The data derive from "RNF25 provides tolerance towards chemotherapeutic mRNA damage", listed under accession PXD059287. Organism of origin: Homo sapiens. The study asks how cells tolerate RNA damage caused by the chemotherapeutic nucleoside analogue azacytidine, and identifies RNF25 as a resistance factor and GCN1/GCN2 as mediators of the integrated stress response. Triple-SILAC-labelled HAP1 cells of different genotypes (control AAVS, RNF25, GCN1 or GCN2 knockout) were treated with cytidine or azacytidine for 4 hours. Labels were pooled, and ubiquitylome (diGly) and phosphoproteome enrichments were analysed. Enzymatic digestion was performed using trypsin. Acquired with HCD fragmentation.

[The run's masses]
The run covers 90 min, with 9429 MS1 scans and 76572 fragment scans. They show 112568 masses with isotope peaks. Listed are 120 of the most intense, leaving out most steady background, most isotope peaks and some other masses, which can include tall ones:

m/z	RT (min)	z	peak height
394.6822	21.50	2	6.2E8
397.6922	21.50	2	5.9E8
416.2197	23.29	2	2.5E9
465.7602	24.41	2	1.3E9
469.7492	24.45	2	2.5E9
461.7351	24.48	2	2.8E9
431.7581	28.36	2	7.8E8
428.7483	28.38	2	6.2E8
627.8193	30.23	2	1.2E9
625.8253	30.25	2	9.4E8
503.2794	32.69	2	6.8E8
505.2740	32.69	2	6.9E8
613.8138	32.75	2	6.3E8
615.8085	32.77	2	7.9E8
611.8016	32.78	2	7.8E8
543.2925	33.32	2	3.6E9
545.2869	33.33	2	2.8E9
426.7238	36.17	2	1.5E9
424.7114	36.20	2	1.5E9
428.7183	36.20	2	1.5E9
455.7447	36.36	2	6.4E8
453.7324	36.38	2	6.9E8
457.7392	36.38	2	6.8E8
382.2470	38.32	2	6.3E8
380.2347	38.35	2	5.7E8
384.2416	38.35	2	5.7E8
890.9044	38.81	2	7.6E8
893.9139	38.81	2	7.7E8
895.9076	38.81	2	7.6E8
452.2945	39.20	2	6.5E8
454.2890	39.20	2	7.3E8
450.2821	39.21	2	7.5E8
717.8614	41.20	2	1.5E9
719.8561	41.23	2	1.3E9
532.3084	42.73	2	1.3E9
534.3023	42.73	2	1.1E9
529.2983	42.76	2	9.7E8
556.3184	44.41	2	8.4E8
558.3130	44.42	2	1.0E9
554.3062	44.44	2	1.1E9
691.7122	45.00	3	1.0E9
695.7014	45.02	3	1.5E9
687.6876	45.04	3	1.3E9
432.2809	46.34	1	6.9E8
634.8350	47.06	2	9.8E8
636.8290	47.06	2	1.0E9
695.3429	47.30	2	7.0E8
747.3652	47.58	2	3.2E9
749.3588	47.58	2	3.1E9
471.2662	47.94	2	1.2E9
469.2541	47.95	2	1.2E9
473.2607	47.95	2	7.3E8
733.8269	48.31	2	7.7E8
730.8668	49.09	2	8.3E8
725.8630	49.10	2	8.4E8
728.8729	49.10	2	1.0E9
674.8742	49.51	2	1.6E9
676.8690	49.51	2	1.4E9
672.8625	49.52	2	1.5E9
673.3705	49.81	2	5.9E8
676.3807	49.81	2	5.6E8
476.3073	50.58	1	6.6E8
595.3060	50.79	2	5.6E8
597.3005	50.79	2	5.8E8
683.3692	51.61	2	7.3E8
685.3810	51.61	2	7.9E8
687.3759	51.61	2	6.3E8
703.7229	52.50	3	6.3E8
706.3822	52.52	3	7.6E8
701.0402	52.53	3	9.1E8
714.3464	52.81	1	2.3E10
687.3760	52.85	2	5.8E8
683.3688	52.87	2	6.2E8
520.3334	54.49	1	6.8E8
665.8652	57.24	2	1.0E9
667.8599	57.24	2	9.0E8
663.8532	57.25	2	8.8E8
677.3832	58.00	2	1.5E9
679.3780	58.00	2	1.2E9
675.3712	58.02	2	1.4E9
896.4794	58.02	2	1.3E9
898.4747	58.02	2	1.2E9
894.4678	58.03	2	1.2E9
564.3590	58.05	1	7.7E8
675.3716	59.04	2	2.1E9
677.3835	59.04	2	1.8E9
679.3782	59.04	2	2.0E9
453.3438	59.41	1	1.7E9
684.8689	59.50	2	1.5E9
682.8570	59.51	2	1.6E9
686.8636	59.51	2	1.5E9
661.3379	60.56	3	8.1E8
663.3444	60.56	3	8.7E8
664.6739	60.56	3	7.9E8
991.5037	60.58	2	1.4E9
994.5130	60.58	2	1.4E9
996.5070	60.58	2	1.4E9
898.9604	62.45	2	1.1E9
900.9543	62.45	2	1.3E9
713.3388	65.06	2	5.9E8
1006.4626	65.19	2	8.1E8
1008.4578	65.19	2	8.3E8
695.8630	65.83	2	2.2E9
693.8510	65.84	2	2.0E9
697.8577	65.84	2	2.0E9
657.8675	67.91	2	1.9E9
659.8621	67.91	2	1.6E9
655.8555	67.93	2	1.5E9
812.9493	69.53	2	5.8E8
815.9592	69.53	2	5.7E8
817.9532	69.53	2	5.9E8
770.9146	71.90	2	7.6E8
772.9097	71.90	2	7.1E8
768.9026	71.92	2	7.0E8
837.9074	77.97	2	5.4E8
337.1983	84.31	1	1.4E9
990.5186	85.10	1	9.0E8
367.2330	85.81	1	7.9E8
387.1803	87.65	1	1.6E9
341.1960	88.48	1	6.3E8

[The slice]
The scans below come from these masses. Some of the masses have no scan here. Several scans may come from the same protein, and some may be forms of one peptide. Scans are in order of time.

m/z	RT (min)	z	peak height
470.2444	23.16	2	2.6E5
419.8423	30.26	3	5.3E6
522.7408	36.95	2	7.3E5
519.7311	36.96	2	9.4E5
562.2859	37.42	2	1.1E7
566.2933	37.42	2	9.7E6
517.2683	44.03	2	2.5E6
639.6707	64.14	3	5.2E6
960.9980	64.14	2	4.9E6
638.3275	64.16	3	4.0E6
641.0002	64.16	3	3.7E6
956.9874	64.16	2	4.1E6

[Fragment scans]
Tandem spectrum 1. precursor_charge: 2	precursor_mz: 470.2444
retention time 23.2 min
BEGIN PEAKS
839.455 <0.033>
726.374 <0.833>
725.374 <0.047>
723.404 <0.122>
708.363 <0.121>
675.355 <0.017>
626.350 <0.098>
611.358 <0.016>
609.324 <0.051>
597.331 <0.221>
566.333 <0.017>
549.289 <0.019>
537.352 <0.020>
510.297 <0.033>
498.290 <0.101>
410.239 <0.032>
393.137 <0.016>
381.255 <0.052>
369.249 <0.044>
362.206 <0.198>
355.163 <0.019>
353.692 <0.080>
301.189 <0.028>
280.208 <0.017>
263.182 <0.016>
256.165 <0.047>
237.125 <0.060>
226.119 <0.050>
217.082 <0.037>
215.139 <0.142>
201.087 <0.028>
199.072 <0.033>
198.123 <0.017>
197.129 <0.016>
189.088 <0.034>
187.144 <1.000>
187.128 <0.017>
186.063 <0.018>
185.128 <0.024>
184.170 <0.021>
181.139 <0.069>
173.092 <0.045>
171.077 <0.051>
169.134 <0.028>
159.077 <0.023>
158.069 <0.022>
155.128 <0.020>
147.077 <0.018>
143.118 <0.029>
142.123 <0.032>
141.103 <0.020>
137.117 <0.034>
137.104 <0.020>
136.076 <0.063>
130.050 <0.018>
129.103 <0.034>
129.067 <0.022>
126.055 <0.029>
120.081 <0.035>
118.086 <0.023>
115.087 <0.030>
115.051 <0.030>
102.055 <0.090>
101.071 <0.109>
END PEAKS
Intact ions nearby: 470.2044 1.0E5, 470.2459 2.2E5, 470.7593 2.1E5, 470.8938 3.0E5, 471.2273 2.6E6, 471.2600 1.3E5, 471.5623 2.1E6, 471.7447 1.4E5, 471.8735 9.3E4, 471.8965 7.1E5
Assignment: ESPQEIAR(+10) [almost certain, 99%]
Peak assignments: {"Imm-Q": 101.071, "a1": 102.055, "y1": 185.128, "a2": 189.088, "b2-H2O": 199.072, "b2": 217.082, "y2": 256.165, "y6-NH3 2+": 353.692, "internal PQE": 355.163, "y6 2+": 362.206, "y3": 369.249, "y4": 498.290, "y5-NH3": 609.324, "y5": 626.350, "y6": 723.404}

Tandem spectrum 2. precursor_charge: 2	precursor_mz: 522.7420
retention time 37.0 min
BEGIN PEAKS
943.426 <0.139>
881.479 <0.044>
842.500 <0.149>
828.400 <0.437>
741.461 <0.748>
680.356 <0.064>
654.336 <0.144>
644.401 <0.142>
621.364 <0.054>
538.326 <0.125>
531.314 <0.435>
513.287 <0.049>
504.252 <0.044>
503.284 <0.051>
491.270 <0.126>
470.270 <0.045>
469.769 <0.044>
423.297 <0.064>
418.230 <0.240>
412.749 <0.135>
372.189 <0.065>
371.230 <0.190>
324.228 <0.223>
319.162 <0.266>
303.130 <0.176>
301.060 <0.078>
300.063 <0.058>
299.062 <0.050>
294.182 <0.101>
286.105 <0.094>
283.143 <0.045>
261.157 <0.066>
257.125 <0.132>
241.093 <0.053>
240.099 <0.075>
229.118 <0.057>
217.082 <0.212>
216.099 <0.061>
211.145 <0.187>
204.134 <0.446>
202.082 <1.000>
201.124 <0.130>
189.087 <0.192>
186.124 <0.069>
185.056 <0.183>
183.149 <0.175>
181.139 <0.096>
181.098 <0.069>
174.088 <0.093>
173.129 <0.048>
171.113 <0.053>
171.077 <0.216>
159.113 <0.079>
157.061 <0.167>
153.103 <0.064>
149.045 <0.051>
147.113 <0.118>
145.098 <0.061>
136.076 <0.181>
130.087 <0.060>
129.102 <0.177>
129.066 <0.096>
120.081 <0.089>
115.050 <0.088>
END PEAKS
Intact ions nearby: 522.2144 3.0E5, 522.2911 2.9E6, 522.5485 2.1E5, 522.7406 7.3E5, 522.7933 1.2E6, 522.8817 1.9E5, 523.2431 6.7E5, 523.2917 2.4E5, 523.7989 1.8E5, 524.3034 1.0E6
Assignment: TDSSYFYR(+6) [almost certain, 99%]
Peak assignments: {"Imm-F": 120.081, "Imm-Y": 136.076, "y1": 181.139, "a2": 189.087, "b2": 217.082, "b3-H2O": 286.105, "y3": 491.270, "y4": 654.336, "y6": 828.400, "y7": 943.426}

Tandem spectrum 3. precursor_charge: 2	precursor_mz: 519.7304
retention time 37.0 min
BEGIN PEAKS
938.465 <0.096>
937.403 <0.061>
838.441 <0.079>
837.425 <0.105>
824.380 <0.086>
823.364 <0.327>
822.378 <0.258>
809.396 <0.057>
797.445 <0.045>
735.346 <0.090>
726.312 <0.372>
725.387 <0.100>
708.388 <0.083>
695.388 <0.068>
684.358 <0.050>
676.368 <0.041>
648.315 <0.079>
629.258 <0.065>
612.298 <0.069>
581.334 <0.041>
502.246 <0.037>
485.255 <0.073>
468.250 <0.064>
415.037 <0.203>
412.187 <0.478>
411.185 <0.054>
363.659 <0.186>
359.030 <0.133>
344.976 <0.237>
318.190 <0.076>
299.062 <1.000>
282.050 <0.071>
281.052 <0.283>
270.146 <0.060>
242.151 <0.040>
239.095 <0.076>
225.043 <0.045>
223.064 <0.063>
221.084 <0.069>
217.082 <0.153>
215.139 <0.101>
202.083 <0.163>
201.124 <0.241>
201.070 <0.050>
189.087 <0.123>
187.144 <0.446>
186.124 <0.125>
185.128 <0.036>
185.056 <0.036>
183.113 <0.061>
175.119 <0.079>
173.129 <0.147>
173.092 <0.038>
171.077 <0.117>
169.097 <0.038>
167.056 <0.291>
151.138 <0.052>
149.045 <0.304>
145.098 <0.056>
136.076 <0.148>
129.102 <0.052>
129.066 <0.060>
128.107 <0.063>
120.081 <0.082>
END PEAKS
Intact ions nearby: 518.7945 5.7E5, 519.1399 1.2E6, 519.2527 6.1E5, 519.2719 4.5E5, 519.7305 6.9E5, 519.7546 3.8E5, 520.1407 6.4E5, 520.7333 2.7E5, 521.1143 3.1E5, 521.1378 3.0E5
Relative to scan 2, the neutral mass is about 6.02 Da lighter. Shared peaks include scan 2's b2. Shifted by that mass: scan 2's y1 to 175.119, y3 to 485.255, y4 to 648.315, y6 to 822.378, y7 to 937.403.
Assignment: TDSSYFYR [highly likely, 90%]
Peak assignments: {"Imm-F": 120.081, "Imm-Y": 136.076, "y1": 175.119, "a2": 189.087, "b2": 217.082, "y3": 485.255, "y4": 648.315, "y5": 735.346, "y6": 822.378, "y7": 937.403}

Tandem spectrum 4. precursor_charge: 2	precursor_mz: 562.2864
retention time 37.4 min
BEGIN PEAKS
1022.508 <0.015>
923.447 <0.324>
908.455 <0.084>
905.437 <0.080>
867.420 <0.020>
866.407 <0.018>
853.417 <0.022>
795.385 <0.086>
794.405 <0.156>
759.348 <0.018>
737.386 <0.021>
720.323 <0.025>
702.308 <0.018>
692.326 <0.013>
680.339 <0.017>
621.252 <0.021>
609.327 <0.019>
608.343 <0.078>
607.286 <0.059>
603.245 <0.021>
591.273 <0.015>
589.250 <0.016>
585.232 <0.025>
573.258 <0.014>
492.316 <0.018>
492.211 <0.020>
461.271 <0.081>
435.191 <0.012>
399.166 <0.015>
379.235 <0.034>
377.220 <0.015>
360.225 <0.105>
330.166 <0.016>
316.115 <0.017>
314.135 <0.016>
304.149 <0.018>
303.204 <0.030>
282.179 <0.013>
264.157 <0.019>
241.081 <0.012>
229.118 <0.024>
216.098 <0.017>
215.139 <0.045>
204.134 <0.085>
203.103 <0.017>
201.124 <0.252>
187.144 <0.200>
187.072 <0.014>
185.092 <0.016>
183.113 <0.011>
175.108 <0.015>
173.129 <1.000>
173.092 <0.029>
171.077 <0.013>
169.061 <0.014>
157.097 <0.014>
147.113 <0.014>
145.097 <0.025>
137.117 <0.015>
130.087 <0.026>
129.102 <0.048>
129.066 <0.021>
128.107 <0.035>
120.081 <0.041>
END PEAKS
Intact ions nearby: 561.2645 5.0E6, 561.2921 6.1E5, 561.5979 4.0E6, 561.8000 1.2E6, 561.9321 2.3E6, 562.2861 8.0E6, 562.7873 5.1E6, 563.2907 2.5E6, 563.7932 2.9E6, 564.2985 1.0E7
Assignment: TVEGEFTGVGK [almost certain, 99%]
Peak assignments: {"Imm-F": 120.081, "y1-H2O": 129.102, "y1-NH3": 130.087, "y1": 147.113, "internal GV": 157.097, "internal EG-H2O": 169.061, "a2": 173.129, "b2-H2O": 183.113, "internal EG": 187.072, "b2": 201.124, "y2": 204.134, "internal VE": 229.118, "y3": 303.204, "internal EGE": 316.115, "b3": 330.166, "y4": 360.225, "internal GEFT": 435.191, "y5": 461.271, "y6": 608.343, "y7": 737.386, "y8": 794.405, "y9-H2O": 905.437, "y9": 923.447, "y10": 1022.508}

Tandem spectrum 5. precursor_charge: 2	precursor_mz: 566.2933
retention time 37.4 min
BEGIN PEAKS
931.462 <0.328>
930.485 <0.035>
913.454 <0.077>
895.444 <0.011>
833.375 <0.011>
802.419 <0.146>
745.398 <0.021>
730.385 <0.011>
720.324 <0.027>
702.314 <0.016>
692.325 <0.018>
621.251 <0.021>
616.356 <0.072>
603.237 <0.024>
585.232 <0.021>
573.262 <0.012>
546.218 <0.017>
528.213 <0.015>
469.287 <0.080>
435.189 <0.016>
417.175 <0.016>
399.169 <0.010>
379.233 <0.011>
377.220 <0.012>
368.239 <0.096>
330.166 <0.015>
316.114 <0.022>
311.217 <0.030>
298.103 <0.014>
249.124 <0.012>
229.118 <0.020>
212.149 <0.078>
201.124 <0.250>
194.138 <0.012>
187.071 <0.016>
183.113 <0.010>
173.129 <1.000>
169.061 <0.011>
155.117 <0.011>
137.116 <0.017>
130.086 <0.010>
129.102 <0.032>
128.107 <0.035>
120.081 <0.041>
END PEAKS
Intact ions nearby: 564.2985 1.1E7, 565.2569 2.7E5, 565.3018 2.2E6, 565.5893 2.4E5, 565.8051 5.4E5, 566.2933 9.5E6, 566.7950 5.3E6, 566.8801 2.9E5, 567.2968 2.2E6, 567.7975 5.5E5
Against scan 4, the neutral mass is about 8.01 Da heavier. Recurring here: scan 4's b2 and b3. Shifted by that mass: that scan's y2 to 212.149, y3 to 311.217, y4 to 368.239, y5 to 469.287, y6 to 616.356.
Assignment: TVEGEFTGVGK(+8) [almost certain, 99%]
Peak assignments: {"Imm-F": 120.081, "y1-H2O": 137.116, "internal EG-H2O": 169.061, "a2": 173.129, "b2-H2O": 183.113, "internal EG": 187.071, "y2-H2O": 194.138, "b2": 201.124, "y2": 212.149, "internal VE": 229.118, "internal FT": 249.124, "internal EGE-H2O": 298.103, "y3": 311.217, "internal EGE": 316.114, "b3": 330.166, "y4": 368.239, "internal GEFT": 435.189, "y5": 469.287, "y6": 616.356, "y7": 745.398, "y8": 802.419, "y9-H2O": 913.454, "y9": 931.462}

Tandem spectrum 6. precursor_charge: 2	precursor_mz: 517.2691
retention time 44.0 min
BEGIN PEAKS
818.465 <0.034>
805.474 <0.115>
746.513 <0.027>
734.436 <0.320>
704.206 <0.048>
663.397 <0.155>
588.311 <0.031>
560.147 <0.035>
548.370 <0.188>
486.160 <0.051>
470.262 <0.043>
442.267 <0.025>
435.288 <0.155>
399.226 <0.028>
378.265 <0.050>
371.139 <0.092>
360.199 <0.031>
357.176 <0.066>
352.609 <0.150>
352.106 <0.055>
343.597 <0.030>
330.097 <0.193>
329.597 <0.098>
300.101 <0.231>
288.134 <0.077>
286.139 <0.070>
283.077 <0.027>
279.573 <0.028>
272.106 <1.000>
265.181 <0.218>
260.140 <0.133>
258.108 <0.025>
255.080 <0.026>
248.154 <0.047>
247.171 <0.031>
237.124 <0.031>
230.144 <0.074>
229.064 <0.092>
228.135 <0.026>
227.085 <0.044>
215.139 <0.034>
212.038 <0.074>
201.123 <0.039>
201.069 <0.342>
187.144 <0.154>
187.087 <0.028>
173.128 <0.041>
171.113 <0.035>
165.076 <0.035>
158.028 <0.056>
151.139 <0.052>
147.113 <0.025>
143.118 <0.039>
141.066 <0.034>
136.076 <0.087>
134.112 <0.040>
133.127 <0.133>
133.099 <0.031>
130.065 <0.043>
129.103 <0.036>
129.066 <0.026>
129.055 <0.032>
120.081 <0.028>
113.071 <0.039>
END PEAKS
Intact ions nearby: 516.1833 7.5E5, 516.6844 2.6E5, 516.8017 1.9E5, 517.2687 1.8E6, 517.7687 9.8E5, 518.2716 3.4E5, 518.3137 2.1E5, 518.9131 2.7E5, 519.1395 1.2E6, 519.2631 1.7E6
Assignment: C[+125.0477]AADLGLNK[+4.0251] [highly likely, 90%]
Peak assignments: {"y1-H2O": 133.127, "y1-NH3": 134.112, "internal LG-CO": 143.118, "y1": 151.139, "internal LG": 171.113, "a1": 201.069, "internal LN": 228.135, "y2-H2O": 247.171, "y2-NH3": 248.154, "internal AAD": 258.108, "y2": 265.181, "a2": 272.106, "internal DLG": 286.139, "b2": 300.101, "internal ADLG": 357.176, "b3": 371.139, "y3": 378.265, "internal DLGL": 399.226, "y4": 435.288, "b4": 486.160, "y5": 548.370, "y6": 663.397, "y7": 734.436, "y8": 805.474}

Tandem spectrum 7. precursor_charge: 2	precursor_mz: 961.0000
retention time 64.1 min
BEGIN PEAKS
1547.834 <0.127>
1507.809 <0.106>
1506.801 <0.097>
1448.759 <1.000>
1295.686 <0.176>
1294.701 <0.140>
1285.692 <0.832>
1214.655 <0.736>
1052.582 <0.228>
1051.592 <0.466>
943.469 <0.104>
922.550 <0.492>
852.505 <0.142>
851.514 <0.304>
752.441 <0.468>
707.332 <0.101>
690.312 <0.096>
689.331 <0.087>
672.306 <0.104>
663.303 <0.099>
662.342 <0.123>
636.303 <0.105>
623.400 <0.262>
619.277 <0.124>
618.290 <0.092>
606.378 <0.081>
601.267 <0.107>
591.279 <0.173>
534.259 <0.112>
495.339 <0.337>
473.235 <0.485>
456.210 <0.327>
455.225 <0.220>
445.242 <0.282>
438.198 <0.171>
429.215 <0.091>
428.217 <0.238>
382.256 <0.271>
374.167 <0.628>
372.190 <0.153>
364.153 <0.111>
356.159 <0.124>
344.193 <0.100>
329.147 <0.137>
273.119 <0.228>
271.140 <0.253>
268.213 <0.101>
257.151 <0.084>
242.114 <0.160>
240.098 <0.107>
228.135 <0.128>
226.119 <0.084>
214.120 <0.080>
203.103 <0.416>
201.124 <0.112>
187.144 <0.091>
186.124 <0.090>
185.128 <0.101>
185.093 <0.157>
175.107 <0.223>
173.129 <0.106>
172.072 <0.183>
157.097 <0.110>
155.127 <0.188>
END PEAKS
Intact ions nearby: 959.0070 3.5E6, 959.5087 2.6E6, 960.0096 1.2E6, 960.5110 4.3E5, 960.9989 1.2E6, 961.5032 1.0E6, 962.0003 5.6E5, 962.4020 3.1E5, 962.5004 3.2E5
Assignment: TTGNVYAYEAVEQLNIK(+8) [almost certain, 99%]
Peak assignments: {"y1": 155.127, "internal GN": 172.072, "a2": 175.107, "b2-H2O": 185.093, "internal NV-CO": 186.124, "b2": 203.103, "internal NV": 214.120, "internal LN": 228.135, "b3-H2O": 242.114, "y2": 268.213, "internal GNV": 271.140, "internal TGN": 273.119, "b4-H2O": 356.159, "internal AYE": 364.153, "internal TGNV": 372.190, "b4": 374.167, "y3": 382.256, "internal AVEQ": 428.217, "a5": 445.242, "b5-H2O": 455.225, "b5-NH3": 456.210, "b5": 473.235, "y4": 495.339, "y5-NH3": 606.378, "b6-H2O": 618.290, "b6-NH3": 619.277, "y5": 623.400, "b6": 636.303, "b7-H2O": 689.331, "b7-NH3": 690.312, "b7": 707.332, "y6": 752.441, "y7": 851.514, "y8": 922.550, "y9": 1051.592, "y10": 1214.655, "y11": 1285.692, "y12": 1448.759, "y13": 1547.834}

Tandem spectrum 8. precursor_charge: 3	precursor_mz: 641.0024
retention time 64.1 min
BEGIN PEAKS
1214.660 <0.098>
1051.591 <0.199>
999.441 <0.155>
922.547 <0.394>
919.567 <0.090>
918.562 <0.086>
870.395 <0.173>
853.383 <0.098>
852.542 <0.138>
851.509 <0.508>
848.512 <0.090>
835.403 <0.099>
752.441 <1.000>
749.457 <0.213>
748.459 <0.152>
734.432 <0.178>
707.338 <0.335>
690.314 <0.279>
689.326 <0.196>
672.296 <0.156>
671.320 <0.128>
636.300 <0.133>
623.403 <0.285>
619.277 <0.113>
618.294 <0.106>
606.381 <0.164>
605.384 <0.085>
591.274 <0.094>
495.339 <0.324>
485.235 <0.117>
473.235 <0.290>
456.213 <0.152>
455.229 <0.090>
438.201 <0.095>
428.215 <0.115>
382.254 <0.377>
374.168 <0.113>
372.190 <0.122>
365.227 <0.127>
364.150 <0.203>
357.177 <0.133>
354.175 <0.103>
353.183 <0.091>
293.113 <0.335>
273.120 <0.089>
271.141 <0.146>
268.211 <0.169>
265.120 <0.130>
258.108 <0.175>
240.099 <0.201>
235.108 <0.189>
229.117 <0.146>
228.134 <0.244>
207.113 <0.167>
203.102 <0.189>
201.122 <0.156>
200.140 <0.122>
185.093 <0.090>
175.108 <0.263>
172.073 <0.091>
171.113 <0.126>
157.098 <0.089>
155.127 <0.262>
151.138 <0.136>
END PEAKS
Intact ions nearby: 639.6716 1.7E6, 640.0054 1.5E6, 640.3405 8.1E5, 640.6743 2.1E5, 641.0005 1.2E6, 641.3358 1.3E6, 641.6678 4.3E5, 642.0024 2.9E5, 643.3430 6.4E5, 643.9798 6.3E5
Same neutral mass as scan 7, at another charge and at about the same time. Shared peaks include scan 7's y3, y4, y5, y6, y7, y8, y9 and y10.
Assignment: TTGNVYAYEAVEQLNIK(+8) [almost certain, 99%]
Peak assignments: {"y1": 155.127, "internal AV": 171.113, "internal GN": 172.073, "a2": 175.108, "b2-H2O": 185.093, "internal LN-CO": 200.140, "internal VE-CO": 201.122, "b2": 203.102, "internal YA-CO": 207.113, "internal LN": 228.134, "internal VE": 229.117, "internal YA": 235.108, "internal EQ-H2O": 240.099, "internal EQ": 258.108, "internal YE-CO": 265.120, "y2": 268.211, "internal GNV": 271.141, "internal TGN": 273.120, "internal YE": 293.113, "internal VEQ": 357.177, "internal AYE": 364.150, "y3-NH3": 365.227, "internal TGNV": 372.190, "b4": 374.168, "y3": 382.254, "internal AVEQ": 428.215, "b5-H2O": 455.229, "b5-NH3": 456.213, "b5": 473.235, "internal EQLN": 485.235, "y4": 495.339, "b6-H2O": 618.294, "b6-NH3": 619.277, "y5": 623.403, "b6": 636.300, "b7-H2O": 689.326, "b7-NH3": 690.314, "b7": 707.338, "y6-H2O": 734.432, "y6": 752.441, "y7": 851.509, "b8-NH3": 853.383, "b8": 870.395, "y8": 922.547, "b9": 999.441, "y9": 1051.591, "y10": 1214.660}

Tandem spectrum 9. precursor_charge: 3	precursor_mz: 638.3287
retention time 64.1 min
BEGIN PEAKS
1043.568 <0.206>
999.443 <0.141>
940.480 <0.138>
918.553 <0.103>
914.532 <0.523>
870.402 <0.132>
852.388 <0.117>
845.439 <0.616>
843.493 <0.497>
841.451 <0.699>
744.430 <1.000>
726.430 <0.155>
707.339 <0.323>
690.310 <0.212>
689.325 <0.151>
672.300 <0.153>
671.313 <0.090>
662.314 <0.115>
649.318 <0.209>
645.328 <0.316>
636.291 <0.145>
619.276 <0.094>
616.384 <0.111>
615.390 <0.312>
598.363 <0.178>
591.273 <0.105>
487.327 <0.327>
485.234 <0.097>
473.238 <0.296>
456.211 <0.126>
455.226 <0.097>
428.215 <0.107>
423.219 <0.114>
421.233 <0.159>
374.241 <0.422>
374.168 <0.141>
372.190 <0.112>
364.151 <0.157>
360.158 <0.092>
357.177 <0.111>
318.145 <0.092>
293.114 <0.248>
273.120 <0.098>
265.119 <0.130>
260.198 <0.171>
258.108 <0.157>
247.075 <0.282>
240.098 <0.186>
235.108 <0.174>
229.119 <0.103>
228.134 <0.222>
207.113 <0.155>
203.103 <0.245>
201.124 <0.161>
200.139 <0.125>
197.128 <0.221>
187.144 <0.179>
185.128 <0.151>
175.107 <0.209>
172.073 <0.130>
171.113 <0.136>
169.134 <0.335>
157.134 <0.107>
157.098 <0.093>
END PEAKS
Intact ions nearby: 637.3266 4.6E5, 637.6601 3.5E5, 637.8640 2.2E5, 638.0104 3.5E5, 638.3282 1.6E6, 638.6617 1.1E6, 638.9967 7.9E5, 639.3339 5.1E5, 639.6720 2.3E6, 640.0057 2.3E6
Compared with scan 8, the neutral mass is about 8.02 Da lighter. The peaks in common include scan 8's b2, b4, b5, b7, b8 and b9. Moved by the same mass: that scan's y2 to 260.198, y3 to 374.241, y4 to 487.327, y5 to 615.390, y6 to 744.430.
Assignment: TTGNVYAYEAVEQLNIK [almost certain, 99%]
Peak assignments: {"internal AV": 171.113, "internal GN": 172.073, "a2": 175.107, "internal LN-CO": 200.139, "internal VE-CO": 201.124, "b2": 203.103, "internal YA-CO": 207.113, "internal LN": 228.134, "internal VE": 229.119, "internal YA": 235.108, "internal EQ-H2O": 240.098, "internal EQ": 258.108, "y2": 260.198, "internal YE-CO": 265.119, "internal TGN": 273.120, "internal YE": 293.114, "internal VEQ": 357.177, "internal AYE": 364.151, "internal TGNV": 372.190, "b4": 374.168, "y3": 374.241, "internal AVEQ": 428.215, "b5-H2O": 455.226, "b5-NH3": 456.211, "b5": 473.238, "internal EQLN": 485.234, "y4": 487.327, "y5-NH3": 598.363, "y5": 615.390, "b6-NH3": 619.276, "b7-H2O": 689.325, "b7-NH3": 690.310, "b7": 707.339, "y6": 744.430, "y7": 843.493, "b8-H2O": 852.388, "b8": 870.402, "y8": 914.532, "b9": 999.443, "y9": 1043.568}

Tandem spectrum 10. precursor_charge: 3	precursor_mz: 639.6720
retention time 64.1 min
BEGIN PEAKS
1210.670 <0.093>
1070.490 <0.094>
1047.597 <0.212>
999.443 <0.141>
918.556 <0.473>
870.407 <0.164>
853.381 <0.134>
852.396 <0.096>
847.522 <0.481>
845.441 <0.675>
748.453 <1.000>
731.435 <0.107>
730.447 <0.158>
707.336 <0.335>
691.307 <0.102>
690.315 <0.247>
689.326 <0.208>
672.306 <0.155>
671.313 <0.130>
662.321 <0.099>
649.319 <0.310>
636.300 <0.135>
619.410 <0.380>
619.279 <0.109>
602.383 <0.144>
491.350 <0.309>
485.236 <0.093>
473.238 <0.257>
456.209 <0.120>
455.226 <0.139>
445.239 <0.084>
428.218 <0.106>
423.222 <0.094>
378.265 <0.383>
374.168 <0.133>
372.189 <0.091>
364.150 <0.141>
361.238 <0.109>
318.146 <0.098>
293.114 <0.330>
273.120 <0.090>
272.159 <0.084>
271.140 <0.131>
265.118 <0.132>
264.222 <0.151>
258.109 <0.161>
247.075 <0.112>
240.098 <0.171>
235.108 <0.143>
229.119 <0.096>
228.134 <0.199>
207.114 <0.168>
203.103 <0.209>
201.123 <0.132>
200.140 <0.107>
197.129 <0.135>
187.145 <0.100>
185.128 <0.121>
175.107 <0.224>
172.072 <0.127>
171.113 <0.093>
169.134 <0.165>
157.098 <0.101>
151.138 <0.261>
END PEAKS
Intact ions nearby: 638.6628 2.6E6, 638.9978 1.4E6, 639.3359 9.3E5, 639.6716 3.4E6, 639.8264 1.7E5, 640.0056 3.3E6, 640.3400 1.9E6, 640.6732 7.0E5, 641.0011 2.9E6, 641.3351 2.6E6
Relative to scan 9, the neutral mass is about 4.03 Da heavier. Shared peaks include that scan's b2, b4, b5, b7, b8 and b9. Moved by the same mass: scan 9's y2 to 264.222, y3 to 378.265, y4 to 491.350, y5 to 619.410, y6 to 748.453.
Assignment: TTGNVYAYEAVEQLNIK(+4) [almost certain, 99%]
Peak assignments: {"y1": 151.138, "internal AV": 171.113, "internal GN": 172.072, "a2": 175.107, "internal LN-CO": 200.140, "internal VE-CO": 201.123, "b2": 203.103, "internal YA-CO": 207.114, "internal LN": 228.134, "internal VE": 229.119, "internal YA": 235.108, "internal EQ-H2O": 240.098, "internal EQ": 258.109, "y2": 264.222, "internal YE-CO": 265.118, "internal GNV": 271.140, "internal TGN": 273.120, "internal YE": 293.114, "y3-NH3": 361.238, "internal AYE": 364.150, "internal TGNV": 372.189, "b4": 374.168, "y3": 378.265, "internal AVEQ": 428.218, "a5": 445.239, "b5-H2O": 455.226, "b5-NH3": 456.209, "b5": 473.238, "internal EQLN": 485.236, "y4": 491.350, "y5-NH3": 602.383, "b6-NH3": 619.279, "y5": 619.410, "b6": 636.300, "b7-H2O": 689.326, "b7-NH3": 690.315, "b7": 707.336, "y6-H2O": 730.447, "y6-NH3": 731.435, "y6": 748.453, "y7": 847.522, "b8-H2O": 852.396, "b8-NH3": 853.381, "b8": 870.407, "y8": 918.556, "b9": 999.443, "y9": 1047.597, "b10": 1070.490, "y10": 1210.670}

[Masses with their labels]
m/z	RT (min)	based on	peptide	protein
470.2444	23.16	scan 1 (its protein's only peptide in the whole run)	ESPQEIAR(+10)	SORD (rests on one peptide)
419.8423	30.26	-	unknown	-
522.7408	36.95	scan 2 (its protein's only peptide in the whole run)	TDSSYFYR(+6)	PRR14L (rests on one peptide)
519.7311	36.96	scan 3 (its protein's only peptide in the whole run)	TDSSYFYR	PRR14L (rests on one peptide)
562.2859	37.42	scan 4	TVEGEFTGVGK	SPOUT1
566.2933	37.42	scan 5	TVEGEFTGVGK(+8)	SPOUT1
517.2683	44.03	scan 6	C[+125.0477]AADLGLNK[+4.0251]	HINT1
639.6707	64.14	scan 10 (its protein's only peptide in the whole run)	TTGNVYAYEAVEQLNIK(+4)	PPIL2 (rests on one peptide)
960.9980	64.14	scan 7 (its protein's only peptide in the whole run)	TTGNVYAYEAVEQLNIK(+8)	PPIL2 (rests on one peptide)
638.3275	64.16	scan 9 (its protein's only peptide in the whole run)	TTGNVYAYEAVEQLNIK	PPIL2 (rests on one peptide)
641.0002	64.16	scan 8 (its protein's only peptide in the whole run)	TTGNVYAYEAVEQLNIK(+8)	PPIL2 (rests on one peptide)
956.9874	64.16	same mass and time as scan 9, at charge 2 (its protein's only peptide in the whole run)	TTGNVYAYEAVEQLNIK	PPIL2 (rests on one peptide)